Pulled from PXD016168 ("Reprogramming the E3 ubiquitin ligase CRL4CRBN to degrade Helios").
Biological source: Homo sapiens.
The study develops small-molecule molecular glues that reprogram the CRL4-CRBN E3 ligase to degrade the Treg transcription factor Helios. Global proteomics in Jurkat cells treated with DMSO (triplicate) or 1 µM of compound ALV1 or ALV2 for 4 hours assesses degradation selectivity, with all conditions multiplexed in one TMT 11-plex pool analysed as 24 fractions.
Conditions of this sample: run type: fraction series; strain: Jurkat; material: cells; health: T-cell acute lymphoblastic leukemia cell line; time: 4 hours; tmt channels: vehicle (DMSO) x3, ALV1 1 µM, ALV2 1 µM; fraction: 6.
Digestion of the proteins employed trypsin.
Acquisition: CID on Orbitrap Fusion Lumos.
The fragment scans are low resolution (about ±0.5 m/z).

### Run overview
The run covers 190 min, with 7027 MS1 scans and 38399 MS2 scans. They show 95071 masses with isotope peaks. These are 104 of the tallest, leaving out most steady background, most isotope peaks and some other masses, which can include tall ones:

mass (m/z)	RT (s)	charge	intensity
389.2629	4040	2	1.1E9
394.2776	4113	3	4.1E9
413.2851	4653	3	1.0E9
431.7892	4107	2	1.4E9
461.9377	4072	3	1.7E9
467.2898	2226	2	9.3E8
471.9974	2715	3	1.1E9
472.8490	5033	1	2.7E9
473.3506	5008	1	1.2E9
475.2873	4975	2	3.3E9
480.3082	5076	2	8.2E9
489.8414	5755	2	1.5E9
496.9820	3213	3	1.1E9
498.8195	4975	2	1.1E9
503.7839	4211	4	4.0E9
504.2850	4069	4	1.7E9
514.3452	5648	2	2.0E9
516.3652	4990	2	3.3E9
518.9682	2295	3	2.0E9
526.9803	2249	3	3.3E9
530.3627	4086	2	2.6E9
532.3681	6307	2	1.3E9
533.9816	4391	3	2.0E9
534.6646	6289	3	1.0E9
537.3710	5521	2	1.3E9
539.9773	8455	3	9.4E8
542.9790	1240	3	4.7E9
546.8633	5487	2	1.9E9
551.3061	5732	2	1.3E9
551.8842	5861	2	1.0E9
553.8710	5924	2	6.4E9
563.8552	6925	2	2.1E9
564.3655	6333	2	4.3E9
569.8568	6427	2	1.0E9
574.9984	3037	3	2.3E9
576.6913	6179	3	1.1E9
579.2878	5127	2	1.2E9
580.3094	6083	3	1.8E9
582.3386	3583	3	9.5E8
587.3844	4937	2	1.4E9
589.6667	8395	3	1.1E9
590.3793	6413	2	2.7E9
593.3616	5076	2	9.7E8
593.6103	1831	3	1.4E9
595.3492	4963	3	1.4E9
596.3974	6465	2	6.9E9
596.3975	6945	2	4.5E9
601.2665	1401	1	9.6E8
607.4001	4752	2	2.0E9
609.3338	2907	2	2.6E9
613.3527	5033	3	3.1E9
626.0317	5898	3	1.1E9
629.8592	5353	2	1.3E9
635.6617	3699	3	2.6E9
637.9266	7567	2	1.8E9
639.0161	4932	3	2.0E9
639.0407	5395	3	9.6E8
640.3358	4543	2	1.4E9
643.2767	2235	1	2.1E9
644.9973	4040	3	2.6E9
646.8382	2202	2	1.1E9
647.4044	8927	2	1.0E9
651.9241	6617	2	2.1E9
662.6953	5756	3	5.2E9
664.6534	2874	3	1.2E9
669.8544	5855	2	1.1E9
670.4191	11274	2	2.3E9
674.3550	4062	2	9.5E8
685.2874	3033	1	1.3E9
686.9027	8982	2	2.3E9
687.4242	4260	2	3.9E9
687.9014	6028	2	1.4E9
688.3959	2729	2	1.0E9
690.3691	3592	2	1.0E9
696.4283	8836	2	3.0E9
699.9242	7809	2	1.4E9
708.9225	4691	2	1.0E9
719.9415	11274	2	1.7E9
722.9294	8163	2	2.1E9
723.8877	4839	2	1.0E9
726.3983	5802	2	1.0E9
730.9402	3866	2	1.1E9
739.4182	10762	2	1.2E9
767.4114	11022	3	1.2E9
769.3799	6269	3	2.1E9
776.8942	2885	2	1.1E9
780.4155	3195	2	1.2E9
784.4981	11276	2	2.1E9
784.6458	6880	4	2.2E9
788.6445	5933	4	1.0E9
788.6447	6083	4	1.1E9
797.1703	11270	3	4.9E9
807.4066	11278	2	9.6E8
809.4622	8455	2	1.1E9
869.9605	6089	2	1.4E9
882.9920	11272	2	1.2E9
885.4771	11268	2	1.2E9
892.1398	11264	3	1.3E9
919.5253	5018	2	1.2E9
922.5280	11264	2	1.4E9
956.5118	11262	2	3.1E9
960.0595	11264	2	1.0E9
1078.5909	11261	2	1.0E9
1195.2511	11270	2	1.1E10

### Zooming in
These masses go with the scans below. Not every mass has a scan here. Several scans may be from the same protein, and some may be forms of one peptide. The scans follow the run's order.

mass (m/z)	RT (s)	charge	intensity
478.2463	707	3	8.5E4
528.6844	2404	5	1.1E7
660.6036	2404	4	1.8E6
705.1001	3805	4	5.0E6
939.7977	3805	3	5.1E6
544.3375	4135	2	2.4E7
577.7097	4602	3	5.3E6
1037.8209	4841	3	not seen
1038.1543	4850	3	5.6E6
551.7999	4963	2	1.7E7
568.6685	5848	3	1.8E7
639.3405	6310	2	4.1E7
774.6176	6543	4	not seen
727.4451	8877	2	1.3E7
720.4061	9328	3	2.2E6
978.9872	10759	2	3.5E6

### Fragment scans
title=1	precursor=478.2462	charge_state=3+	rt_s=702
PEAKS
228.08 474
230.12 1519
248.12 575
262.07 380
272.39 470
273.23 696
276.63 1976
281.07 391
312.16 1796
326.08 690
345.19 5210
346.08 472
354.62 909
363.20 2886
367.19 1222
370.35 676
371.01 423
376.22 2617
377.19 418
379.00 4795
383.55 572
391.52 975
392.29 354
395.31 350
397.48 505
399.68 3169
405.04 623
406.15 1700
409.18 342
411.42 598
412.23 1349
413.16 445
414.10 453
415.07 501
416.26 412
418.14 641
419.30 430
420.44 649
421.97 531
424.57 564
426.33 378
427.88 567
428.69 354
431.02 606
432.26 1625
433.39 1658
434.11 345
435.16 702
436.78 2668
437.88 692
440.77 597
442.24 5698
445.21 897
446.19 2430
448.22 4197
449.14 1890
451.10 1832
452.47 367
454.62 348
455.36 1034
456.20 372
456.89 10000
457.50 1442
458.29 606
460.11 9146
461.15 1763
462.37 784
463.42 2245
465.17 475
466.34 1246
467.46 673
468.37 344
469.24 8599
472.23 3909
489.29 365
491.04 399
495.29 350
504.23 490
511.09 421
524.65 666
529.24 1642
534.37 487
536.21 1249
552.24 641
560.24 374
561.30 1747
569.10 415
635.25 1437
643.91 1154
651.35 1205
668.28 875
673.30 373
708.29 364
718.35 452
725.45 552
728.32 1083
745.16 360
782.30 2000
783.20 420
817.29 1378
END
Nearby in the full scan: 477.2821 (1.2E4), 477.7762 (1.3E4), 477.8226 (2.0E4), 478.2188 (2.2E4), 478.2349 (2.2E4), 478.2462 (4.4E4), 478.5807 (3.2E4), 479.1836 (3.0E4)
Peptide: none found

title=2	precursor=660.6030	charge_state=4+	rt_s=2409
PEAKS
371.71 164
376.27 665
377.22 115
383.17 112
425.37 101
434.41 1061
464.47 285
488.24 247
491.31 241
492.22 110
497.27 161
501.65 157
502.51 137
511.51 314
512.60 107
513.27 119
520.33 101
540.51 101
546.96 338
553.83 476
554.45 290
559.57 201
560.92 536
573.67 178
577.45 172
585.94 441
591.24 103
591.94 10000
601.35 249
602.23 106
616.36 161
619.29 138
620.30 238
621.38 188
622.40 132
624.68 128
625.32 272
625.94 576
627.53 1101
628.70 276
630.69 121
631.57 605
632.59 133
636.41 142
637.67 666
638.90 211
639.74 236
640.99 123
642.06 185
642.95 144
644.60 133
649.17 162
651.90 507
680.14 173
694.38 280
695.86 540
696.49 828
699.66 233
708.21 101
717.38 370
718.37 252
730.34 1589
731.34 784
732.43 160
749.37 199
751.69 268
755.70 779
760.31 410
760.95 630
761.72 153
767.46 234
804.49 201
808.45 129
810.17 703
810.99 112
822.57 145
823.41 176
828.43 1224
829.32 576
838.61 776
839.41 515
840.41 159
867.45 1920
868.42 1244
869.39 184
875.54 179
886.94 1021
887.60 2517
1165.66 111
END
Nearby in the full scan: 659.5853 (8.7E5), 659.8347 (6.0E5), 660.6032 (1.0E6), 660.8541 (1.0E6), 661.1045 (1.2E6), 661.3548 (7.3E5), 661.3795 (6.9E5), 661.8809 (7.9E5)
Peptide: (+229.16)-EELEHPGVEHFK(+229.16)EEDK(+229.16)
Conf.: almost certain, 99%
Alternatives: none
Protein: PHD finger protein 3 (PHF3, Q92576)
Ions assigned: 376.27: y(1) | 377.22: y(1) iso1 | 434.41: b(5)(2+) | 488.24: b(2) | 491.31: y(2) | 560.92: b(8)(2+) | 591.94: y(11)(3+) | 601.35: b(3) | 602.23: b(3) iso1 | 620.30: y(3) | 627.53: y(6)(2+) | 730.34: b(4) | 760.31: y(8)(2+) | 767.46: b(11)(2+) | 810.17: y(9)(2+) | 838.61: y(10)(2+) | 867.45: b(5) | 868.42: b(5) iso1 | 886.94: y(11)(2+)

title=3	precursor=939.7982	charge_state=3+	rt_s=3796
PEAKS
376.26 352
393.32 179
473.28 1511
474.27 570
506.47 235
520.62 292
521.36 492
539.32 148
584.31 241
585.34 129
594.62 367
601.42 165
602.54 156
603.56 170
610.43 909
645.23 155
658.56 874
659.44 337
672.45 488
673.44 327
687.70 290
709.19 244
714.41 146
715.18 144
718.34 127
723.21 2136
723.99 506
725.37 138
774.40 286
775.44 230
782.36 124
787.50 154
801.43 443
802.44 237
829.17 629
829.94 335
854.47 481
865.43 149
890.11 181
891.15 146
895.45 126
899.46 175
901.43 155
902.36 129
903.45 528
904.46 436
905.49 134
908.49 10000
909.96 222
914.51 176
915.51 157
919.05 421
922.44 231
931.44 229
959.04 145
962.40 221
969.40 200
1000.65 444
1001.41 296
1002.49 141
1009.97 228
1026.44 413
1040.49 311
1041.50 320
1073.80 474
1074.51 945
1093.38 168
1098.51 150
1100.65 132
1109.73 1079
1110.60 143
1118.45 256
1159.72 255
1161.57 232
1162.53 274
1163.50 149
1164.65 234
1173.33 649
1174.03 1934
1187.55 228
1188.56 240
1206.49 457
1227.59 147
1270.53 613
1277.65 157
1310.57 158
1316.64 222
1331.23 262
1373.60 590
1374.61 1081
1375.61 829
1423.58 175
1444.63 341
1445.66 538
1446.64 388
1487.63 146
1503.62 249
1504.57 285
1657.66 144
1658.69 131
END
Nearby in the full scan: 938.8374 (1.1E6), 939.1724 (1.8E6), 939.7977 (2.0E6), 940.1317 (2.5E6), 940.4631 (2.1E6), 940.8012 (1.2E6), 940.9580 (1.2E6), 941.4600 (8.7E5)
Peptide: (+229.16)-TLSNEEHFQEPDC(+57.02)SLEAQPK(+229.16)
Conf.: almost certain, 99%
Alternatives: none
Protein: Ninein (NIN, Q8N4C6)
Ions assigned: 376.26: y(1) | 473.28: y(2) | 474.27: y(2) iso1 | 584.31: y(3)-NH3 | 658.56: b(9)(2+) | 672.45: y(4) | 723.21: b(10)(2+) | 774.40: b(5) | 801.43: y(5) | 802.44: y(5) iso1 | 903.45: b(6) | 908.49: b(13)(2+) | 1040.49: b(7) | 1161.57: y(8) | 1373.60: y(10) | 1444.63: b(10)

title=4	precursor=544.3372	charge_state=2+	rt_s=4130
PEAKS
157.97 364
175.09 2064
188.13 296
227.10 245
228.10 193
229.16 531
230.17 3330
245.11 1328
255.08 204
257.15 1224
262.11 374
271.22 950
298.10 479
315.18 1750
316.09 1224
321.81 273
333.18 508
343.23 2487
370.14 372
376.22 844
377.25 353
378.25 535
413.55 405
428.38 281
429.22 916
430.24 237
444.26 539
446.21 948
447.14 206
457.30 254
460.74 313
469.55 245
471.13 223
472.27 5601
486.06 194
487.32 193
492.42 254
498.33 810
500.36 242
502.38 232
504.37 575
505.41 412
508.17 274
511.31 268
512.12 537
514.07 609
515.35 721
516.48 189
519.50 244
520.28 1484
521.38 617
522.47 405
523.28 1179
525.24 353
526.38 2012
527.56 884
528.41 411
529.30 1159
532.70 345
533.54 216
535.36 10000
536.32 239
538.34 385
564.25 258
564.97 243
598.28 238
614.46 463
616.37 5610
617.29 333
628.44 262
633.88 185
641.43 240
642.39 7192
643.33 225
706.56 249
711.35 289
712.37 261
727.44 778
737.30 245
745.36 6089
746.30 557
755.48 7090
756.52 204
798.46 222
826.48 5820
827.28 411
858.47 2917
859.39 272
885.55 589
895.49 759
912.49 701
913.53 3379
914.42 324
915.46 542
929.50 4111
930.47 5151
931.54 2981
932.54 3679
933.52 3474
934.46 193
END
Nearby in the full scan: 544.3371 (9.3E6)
Peptide: (+229.16)-LEAVLASR
Conf.: almost certain, 99%
Alternatives: none
Protein: Nucleolar complex protein 4 homolog (NOC4L, Q9BVI4)
Ions assigned: 175.09: y(1) | 245.11: y(2)-NH3 | 262.11: y(2) | 315.18: a(1) or y(3)-H2O | 333.18: y(3) | 343.23: b(1) | 429.22: y(4)-NH3 | 430.24: y(4)-NH3 iso1 | 444.26: a(2) | 446.21: y(4) | 447.14: y(4) iso1 | 472.27: b(2) | 515.35: a(3) | 525.24: b(3)-H2O | 535.36: parent-H2O(2+) | 616.37: y(6) | 617.29: y(6) iso1 | 642.39: b(4) | 643.33: b(4) iso1 | 745.36: y(7) | 746.30: y(7) iso1 | 755.48: b(5) | 756.52: b(5) iso1 | 826.48: b(6) | 827.28: b(6) iso1 | 885.55: a(7) | 895.49: b(7)-H2O | 913.53: b(7) | 914.42: b(7) iso1

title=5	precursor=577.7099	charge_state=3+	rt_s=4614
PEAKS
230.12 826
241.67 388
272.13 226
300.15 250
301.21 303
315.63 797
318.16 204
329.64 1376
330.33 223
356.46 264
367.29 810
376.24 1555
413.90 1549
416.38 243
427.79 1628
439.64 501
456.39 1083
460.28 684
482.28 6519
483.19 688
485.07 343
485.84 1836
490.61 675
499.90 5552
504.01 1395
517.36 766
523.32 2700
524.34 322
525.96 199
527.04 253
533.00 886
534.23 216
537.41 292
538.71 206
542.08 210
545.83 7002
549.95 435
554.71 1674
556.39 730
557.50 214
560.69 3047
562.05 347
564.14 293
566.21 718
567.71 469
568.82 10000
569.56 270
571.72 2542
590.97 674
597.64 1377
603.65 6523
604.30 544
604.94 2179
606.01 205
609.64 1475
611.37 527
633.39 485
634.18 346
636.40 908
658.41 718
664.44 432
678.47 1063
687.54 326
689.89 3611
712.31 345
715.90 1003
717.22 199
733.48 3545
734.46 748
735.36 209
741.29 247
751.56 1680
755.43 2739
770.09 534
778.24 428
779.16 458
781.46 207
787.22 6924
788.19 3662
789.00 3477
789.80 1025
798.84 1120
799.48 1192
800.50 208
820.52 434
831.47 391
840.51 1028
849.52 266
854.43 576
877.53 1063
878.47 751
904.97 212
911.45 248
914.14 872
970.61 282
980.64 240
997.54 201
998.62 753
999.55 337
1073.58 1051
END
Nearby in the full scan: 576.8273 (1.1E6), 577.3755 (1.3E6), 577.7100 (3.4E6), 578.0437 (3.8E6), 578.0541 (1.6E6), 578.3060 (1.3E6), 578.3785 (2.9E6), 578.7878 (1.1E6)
Peptide: (+229.16)-AK(+229.16)PVGSPLFK(+229.16)
Conf.: almost certain, 99%
Alternatives: none
Protein: PHD finger protein 3 (PHF3, Q92576)
Ions assigned: 301.21: b(1) | 329.64: b(2)(2+) | 367.29: y(4)(2+) | 376.24: y(1) | 427.79: b(4)(2+) | 456.39: b(5)(2+) | 499.90: b(6)(2+) | 523.32: y(2) | 524.34: y(2) iso1 | 537.41: y(8)(2+) | 571.72: parent-H2O(3+) | 604.94: b(8)(2+) | 636.40: y(3) | 658.41: b(2) | 678.47: b(9)(2+) | 715.90: y(9)(2+) | 733.48: y(4) | 734.46: y(4) iso1 | 755.43: b(3) | 820.52: y(5) | 854.43: b(4) | 877.53: y(6) | 878.47: y(6) iso1 | 911.45: b(5) | 998.62: b(6) | 999.55: b(6) iso1 | 1073.58: y(8)

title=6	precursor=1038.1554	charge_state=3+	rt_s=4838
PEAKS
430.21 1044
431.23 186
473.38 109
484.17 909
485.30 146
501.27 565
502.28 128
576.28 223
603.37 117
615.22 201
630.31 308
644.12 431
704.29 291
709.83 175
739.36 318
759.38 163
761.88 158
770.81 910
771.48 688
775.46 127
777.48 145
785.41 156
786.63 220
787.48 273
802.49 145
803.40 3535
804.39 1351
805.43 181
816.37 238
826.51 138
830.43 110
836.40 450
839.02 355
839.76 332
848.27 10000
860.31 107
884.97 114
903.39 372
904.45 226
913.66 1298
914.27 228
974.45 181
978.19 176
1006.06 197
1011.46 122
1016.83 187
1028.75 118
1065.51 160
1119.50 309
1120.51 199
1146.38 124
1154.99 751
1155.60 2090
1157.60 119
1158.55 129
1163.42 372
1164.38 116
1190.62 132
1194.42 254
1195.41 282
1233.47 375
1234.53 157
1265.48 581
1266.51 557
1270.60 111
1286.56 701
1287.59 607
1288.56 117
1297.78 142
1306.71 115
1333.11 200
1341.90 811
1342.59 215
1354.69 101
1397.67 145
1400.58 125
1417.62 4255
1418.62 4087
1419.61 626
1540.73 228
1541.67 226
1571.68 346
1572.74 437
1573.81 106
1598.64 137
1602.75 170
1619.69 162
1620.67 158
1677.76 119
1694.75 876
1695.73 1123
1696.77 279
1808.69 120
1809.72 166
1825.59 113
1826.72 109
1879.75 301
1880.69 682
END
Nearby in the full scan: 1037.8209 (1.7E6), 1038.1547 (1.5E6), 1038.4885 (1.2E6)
Peptide: (+229.16)-M(+15.99)PETVPQEEMPGPPLNSESGEEAPTGR via the M+1 peak
Conf.: highly likely, 90%
Alternatives: (+229.16)-M(+15.99)PETVPQEEMPGPPLN(+0.98)SESGEEAPTGR [less likely, 5%]
Protein: DNA-directed RNA polymerase I subunit RPA34 (POLR1G, O15446)
Ions assigned, taking the likeliest candidate: 430.21: y(4) | 431.23: y(4) iso1 | 484.17: y(5)-NH3 | 485.30: y(5)-NH3 iso1 | 501.27: y(5) | 502.28: y(5) iso1 | 630.31: y(6) | 704.29: b(4) | 770.81: y(15)(2+) | 803.40: b(5) | 804.39: b(5) iso1 | 816.37: y(8) | 839.02: y(17)-H2O(2+) | 848.27: y(17)(2+) | 903.39: y(9) | 913.66: y(18)(2+) | 1119.50: y(11) | 1120.51: y(11) iso1 | 1154.99: y(22)(2+) | 1233.47: y(12) | 1234.53: y(12) iso1 | 1286.56: b(9) | 1287.59: b(9) iso1 | 1341.90: b(23)(2+) | 1417.62: b(10) | 1418.62: b(10) iso1 | 1540.73: y(15) | 1541.67: y(15) iso1 | 1571.68: b(12) | 1694.75: y(17) | 1695.73: y(17) iso1

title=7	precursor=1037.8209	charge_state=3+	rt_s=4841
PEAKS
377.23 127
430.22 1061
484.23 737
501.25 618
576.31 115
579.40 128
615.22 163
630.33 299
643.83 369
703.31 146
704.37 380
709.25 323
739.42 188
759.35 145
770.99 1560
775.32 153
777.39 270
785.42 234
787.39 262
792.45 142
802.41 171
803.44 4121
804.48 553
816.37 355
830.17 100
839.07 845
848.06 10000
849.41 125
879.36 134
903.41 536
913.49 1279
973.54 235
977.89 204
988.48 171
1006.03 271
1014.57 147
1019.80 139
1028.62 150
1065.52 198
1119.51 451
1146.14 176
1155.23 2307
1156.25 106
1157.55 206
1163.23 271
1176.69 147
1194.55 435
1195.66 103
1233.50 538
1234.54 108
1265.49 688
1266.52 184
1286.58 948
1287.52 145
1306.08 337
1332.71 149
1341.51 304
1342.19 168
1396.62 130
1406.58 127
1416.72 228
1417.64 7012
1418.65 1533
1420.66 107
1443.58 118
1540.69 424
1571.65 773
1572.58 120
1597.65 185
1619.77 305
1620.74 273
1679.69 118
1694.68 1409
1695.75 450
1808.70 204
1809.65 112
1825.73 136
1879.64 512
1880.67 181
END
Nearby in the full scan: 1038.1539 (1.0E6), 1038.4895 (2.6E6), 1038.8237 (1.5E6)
Peptide: (+229.16)-M(+15.99)PETVPQEEMPGPPLNSESGEEAPTGR
Conf.: almost certain, 99%
Alternatives: none
Protein: DNA-directed RNA polymerase I subunit RPA34 (POLR1G, O15446)
Ions assigned: 430.22: y(4) | 484.23: y(5)-NH3 | 501.25: y(5) | 630.33: y(6) | 643.83: b(9)(2+) | 704.37: b(4) | 770.99: y(15)(2+) | 785.42: b(5)-H2O | 803.44: b(5) | 804.48: b(5) iso1 | 816.37: y(8) | 839.07: y(17)-H2O(2+) | 848.06: y(17)(2+) | 903.41: y(9) | 913.49: y(18)(2+) | 977.89: y(19)(2+) | 1119.51: y(11) | 1155.23: y(22)(2+) | 1157.55: b(8) | 1233.50: y(12) | 1234.54: y(12) iso1 | 1286.58: b(9) | 1287.52: b(9) iso1 | 1306.08: b(22)(2+) | 1341.51: b(23)(2+) | 1417.64: b(10) | 1418.65: b(10) iso1 | 1540.69: y(15) | 1571.65: b(12) | 1572.58: b(12) iso1 | 1694.68: y(17) | 1695.75: y(17) iso1 | 1808.70: y(18)-NH3 | 1809.65: y(18)-NH3 iso1

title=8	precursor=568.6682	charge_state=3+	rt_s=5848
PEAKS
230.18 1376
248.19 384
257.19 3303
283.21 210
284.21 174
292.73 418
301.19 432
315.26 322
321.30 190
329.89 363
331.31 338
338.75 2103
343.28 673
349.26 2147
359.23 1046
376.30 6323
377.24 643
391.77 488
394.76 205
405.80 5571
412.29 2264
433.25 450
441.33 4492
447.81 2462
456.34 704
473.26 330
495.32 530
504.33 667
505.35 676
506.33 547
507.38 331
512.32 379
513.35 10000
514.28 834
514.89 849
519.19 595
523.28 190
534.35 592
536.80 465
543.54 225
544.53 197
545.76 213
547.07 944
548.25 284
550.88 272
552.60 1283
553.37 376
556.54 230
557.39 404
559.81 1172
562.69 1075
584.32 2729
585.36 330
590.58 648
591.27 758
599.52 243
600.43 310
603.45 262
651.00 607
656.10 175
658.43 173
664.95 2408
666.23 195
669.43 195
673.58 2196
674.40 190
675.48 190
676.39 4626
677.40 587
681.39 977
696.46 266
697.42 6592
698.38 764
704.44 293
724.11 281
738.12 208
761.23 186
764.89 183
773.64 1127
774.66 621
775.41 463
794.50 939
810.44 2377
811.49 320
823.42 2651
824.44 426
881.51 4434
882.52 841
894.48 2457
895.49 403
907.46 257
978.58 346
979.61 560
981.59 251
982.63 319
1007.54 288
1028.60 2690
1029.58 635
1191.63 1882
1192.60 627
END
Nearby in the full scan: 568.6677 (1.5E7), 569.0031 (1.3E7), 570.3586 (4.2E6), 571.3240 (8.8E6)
Peptide: (+229.16)-EPQLIAFYHK(+229.16)
Conf.: almost certain, 99%
Alternatives: none
Protein: Sodium/hydrogen exchanger 1 (SLC9A1, P19634)
Ions assigned: 257.19: y(2)(2+) | 331.31: a(1) | 338.75: y(3)(2+) | 349.26: b(4)(2+) | 359.23: b(1) | 376.30: y(1) | 377.24: y(1) iso1 | 405.80: b(5)(2+) | 412.29: y(4)(2+) | 441.33: b(6)(2+) | 447.81: y(5)(2+) | 456.34: b(2) | 504.33: y(6)(2+) | 513.35: y(2) | 514.28: y(2) iso1 | 514.89: b(7)(2+) | 562.69: parent-H2O(3+) | 584.32: b(3) | 585.36: b(3) iso1 | 664.95: b(9)(2+) | 673.58: y(9)(2+) | 676.39: y(3) | 677.40: y(3) iso1 | 697.42: b(4) | 698.38: b(4) iso1 | 810.44: b(5) | 811.49: b(5) iso1 | 823.42: y(4) | 824.44: y(4) iso1 | 881.51: b(6) | 882.52: b(6) iso1 | 894.48: y(5) | 895.49: y(5) iso1 | 1007.54: y(6) | 1028.60: b(7) | 1029.58: b(7) iso1 | 1191.63: b(8) | 1192.60: b(8) iso1

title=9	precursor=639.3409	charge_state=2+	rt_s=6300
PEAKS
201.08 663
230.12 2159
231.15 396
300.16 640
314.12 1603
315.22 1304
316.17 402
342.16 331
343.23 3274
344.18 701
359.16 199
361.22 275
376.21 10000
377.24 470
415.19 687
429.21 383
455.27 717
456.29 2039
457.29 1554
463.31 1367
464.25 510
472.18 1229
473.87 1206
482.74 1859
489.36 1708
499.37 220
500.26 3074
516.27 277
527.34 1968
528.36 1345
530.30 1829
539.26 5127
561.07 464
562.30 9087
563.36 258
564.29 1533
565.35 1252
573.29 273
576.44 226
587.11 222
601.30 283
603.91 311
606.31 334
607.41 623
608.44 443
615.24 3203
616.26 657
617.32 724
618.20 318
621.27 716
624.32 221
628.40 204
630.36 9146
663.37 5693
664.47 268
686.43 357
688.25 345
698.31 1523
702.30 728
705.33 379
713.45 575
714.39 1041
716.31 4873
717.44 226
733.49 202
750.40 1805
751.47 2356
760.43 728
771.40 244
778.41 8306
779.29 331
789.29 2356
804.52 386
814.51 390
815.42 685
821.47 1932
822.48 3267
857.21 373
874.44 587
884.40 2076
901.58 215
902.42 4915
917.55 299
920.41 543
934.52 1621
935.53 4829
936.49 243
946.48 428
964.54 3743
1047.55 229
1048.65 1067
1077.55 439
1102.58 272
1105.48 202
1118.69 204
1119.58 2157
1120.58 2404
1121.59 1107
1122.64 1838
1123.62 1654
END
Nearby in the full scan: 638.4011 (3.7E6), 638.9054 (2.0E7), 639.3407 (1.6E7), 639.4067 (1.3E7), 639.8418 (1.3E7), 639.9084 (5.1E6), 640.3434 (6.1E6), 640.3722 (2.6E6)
Peptide: AELWDTWK(+229.16)
Conf.: almost certain, 99%
Alternatives: none
Protein: Nucleolar complex protein 4 homolog (NOC4L, Q9BVI4)
Ions assigned: 201.08: b(2) | 314.12: b(3) | 359.16: y(1)-NH3 | 376.21: y(1) | 377.24: y(1) iso1 | 473.87: y(5)-H2O(2+) | 482.74: y(5)(2+) | 500.26: b(4) | 530.30: y(6)-H2O(2+) | 539.26: y(6)(2+) | 562.30: y(2) | 563.36: y(2) iso1 | 615.24: b(5) | 616.26: b(5) iso1 | 630.36: parent-H2O(2+) | 663.37: y(3) | 664.47: y(3) iso1 | 698.31: b(6)-H2O | 716.31: b(6) | 717.44: b(6) iso1 | 760.43: y(4)-H2O | 778.41: y(4) | 779.29: y(4) iso1 | 884.40: b(7)-H2O | 902.42: b(7) | 946.48: y(5)-H2O | 964.54: y(5) | 1077.55: y(6)

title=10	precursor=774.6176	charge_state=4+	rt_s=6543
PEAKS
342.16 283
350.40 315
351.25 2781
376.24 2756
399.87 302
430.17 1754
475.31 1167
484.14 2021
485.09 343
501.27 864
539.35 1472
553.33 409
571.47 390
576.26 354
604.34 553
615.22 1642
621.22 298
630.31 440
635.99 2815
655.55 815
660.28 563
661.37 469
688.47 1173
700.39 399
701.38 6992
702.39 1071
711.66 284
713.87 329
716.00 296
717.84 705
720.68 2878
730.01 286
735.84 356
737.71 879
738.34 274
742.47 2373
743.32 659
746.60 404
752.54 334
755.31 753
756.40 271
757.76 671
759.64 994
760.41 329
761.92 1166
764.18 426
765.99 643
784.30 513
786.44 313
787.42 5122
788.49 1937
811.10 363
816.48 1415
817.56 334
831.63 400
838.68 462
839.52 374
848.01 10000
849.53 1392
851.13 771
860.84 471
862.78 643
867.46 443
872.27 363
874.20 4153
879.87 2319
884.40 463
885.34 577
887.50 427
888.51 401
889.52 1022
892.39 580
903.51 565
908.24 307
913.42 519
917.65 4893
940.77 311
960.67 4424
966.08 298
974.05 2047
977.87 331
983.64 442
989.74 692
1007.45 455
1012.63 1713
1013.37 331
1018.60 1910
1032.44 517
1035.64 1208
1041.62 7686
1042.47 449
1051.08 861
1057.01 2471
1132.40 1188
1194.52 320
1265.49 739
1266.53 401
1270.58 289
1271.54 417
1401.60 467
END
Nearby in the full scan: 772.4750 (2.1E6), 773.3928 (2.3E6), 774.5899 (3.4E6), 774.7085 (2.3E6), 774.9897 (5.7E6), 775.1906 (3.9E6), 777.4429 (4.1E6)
Relative to scan 7, this peptide measures about 16.00 Da lighter. The peaks in common include scan 7's y(4), y(5), y(6), y(8), y(9), y(17)(2+) and y(18)(2+). Moved by the same mass, divided by the ion's charge: scan 7's b(4) to 688.47, b(5) to 787.42, b(9) to 1270.58, b(9)(2+) to 635.99, b(10) to 1401.60.
Peptide: (+229.16)-MPETVPQEEMPGPPLNSESGEEAPTGR
Conf.: almost certain, 99%
Alternatives: none
Protein: DNA-directed RNA polymerase I subunit RPA34 (POLR1G, O15446)
Ions assigned: 430.17: y(4) | 501.27: y(5) | 630.31: y(6) | 635.99: b(9)(2+) | 688.47: b(4) | 701.38: b(10)(2+) | 742.47: y(7)-NH3 | 743.32: y(7)-NH3 iso1 | 761.92: y(15)-H2O(2+) | 787.42: b(5) | 788.49: b(5) iso1 | 816.48: y(8) | 817.56: y(8) iso1 | 848.01: y(17)(2+) | 884.40: b(6) | 903.51: y(9) | 913.42: y(18)(2+) | 1012.63: b(7) | 1270.58: b(9) | 1401.60: b(10)

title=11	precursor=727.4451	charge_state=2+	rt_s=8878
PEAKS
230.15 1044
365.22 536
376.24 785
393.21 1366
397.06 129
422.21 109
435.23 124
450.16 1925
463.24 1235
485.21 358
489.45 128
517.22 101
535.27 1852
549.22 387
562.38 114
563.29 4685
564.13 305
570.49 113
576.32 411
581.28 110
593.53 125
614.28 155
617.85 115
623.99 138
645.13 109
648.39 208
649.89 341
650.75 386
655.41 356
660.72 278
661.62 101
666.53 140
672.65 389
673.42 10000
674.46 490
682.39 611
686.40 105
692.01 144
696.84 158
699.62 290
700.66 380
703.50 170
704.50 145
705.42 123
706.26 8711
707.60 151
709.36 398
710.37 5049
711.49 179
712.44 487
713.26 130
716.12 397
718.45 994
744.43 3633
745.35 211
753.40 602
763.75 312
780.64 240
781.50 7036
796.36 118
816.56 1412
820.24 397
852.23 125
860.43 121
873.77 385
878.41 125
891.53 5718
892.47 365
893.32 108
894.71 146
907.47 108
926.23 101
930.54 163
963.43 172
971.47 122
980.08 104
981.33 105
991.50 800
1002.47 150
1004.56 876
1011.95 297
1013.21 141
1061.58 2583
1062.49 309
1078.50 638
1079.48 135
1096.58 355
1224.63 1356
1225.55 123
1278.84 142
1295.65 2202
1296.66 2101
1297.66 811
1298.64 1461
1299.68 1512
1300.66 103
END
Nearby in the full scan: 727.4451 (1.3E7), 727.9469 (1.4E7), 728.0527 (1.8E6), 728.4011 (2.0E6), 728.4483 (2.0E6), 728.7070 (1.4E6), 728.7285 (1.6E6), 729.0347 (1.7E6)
Peptide: (+229.16)-YGIFAPLSK(+229.16)
Conf.: almost certain, 99%
Alternatives: none
Protein: CAP-Gly domain-containing linker protein 4 (CLIP4, Q8N3C7)
Ions assigned: 365.22: a(1) | 376.24: y(1) | 393.21: b(1) | 450.16: b(2) | 463.24: y(2) | 535.27: a(3) | 563.29: b(3) | 564.13: b(3) iso1 | 576.32: y(3) | 655.41: y(4)-H2O | 673.42: y(4) | 674.46: y(4) iso1 | 682.39: a(4) | 710.37: b(4) | 711.49: b(4) iso1 | 718.45: parent-H2O(2+) | 744.43: y(5) | 745.35: y(5) iso1 | 753.40: a(5) | 781.50: b(5) | 891.53: y(6) | 892.47: y(6) iso1 | 991.50: b(7) | 1004.56: y(7) | 1061.58: y(8) | 1062.49: y(8) iso1 | 1078.50: b(8) | 1079.48: b(8) iso1

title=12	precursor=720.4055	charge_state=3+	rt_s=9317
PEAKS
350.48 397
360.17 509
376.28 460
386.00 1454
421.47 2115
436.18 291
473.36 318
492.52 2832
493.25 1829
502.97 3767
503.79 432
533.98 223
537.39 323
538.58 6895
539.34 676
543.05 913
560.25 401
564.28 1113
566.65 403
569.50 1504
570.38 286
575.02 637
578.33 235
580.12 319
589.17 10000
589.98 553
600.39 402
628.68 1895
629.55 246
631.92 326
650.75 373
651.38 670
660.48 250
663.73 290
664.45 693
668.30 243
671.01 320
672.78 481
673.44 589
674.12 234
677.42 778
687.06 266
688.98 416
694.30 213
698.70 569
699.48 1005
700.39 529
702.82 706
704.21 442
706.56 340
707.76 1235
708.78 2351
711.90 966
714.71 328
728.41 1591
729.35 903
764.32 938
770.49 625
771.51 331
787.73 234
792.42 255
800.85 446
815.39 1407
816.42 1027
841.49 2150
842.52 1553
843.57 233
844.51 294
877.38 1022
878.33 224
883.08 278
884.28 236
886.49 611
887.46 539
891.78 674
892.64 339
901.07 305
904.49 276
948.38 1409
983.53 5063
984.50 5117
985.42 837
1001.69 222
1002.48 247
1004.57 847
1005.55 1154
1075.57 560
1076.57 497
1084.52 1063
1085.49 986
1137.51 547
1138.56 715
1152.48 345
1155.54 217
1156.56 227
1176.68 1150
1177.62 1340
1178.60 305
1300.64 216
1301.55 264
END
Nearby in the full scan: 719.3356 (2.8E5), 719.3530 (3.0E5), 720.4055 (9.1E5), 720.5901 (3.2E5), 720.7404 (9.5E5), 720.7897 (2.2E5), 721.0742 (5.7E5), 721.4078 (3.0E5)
Peptide: (+229.16)-VLSAVAAYATPASPASLGQR
Conf.: almost certain, 99%
Alternatives: none
Protein: DALR anticodon-binding domain-containing protein 3 (DALRD3, Q5D0E6)
Ions assigned: 360.17: y(3) | 421.47: b(7)(2+) | 473.36: y(4) | 492.52: y(10)(2+) | 502.97: b(8)(2+) | 538.58: b(9)(2+) | 543.05: y(11)(2+) | 560.25: y(5) | 569.50: y(12)-H2O(2+) | 578.33: y(12)(2+) | 589.17: b(10)(2+) | 600.39: b(4) | 699.48: b(5) | 700.39: b(5) iso1 | 728.41: y(7) | 729.35: y(7) iso1 | 770.49: b(6) | 771.51: b(6) iso1 | 815.39: y(8) | 841.49: b(7) | 886.49: y(9) | 983.53: y(10) | 984.50: b(19)-H2O(2+) | 1004.57: b(8) | 1075.57: b(9) | 1084.52: y(11) | 1155.54: y(12) | 1176.68: b(10)

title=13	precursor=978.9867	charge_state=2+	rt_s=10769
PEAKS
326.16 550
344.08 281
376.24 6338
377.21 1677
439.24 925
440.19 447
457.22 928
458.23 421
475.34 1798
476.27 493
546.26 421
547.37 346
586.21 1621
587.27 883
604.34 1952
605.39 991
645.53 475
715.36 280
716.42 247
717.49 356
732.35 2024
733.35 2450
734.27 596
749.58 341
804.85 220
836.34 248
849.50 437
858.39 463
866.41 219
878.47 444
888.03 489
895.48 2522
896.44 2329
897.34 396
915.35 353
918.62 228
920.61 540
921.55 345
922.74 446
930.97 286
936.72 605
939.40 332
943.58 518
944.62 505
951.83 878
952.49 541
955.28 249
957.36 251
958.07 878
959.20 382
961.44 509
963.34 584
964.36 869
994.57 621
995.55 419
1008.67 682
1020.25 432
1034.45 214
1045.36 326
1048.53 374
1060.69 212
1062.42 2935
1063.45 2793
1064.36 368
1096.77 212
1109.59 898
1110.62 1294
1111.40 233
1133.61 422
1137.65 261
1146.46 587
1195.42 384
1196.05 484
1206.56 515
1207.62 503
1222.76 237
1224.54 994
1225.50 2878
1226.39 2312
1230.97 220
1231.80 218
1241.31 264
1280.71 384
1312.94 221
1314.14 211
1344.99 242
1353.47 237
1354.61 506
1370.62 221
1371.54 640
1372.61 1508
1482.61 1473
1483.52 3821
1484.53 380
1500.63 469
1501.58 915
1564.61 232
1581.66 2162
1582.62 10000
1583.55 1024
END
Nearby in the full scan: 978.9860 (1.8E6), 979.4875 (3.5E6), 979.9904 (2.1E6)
Peptide: MDEVEQDQHEARLK(+229.16)
Conf.: almost certain, 99%
Alternatives: none
Protein: Ninein (NIN, Q8N4C6)
Ions assigned: 376.24: y(1) | 377.21: y(1) iso1 | 457.22: b(4)-H2O | 475.34: b(4) | 476.27: b(4) iso1 | 586.21: b(5)-H2O | 604.34: b(5) | 605.39: b(5) iso1 | 645.53: y(3) | 715.36: b(6)-NH3 | 732.35: b(6) | 957.36: b(8)-H2O | 1110.62: y(7) | 1224.54: b(10)-NH3 | 1225.50: y(8) | 1226.39: y(8) iso1 | 1241.31: b(10) | 1482.61: y(10) | 1564.61: b(13)-NH3 | 1581.66: b(13)

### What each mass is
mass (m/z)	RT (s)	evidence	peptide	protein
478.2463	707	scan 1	not assigned	-
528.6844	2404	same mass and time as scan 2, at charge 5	(+229.16)-EELEHPGVEHFK(+229.16)EEDK(+229.16)	PHF3
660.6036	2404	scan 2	(+229.16)-EELEHPGVEHFK(+229.16)EEDK(+229.16)	PHF3
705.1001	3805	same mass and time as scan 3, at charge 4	(+229.16)-TLSNEEHFQEPDC(+57.02)SLEAQPK(+229.16)	NIN
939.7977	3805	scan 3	(+229.16)-TLSNEEHFQEPDC(+57.02)SLEAQPK(+229.16)	NIN
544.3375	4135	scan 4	(+229.16)-LEAVLASR	NOC4L
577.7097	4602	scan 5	(+229.16)-AK(+229.16)PVGSPLFK(+229.16)	PHF3
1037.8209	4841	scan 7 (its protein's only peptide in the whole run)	(+229.16)-M(+15.99)PETVPQEEMPGPPLNSESGEEAPTGR	POLR1G (rests on one peptide)
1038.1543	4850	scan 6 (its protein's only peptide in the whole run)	(+229.16)-M(+15.99)PETVPQEEMPGPPLNSESGEEAPTGR via the M+1 peak	POLR1G (rests on one peptide)
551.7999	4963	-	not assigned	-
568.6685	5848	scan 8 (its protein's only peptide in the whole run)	(+229.16)-EPQLIAFYHK(+229.16)	SLC9A1 (rests on one peptide)
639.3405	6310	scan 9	AELWDTWK(+229.16)	NOC4L
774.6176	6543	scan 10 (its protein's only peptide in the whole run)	(+229.16)-MPETVPQEEMPGPPLNSESGEEAPTGR	POLR1G (rests on one peptide)
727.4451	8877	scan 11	(+229.16)-YGIFAPLSK(+229.16)	CLIP4
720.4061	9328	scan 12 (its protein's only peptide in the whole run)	(+229.16)-VLSAVAAYATPASPASLGQR	DALRD3 (rests on one peptide)
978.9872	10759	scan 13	MDEVEQDQHEARLK(+229.16)	NIN

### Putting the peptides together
- Scans 2 and 5: 2 peptides of PHD finger protein 3 (PHF3, Q92576). These scans cover residues 278-287 and 645-660 of its 2039 residues.
- Scans 3 and 13: 2 peptides of Ninein (NIN, Q8N4C6). These scans cover residues 1-14 and 78-97 of its 2090 residues.
- Scans 4 and 9: 2 peptides of Nucleolar complex protein 4 homolog (NOC4L, Q9BVI4). These scans cover residues 18-25 and 234-241 of its 516 residues.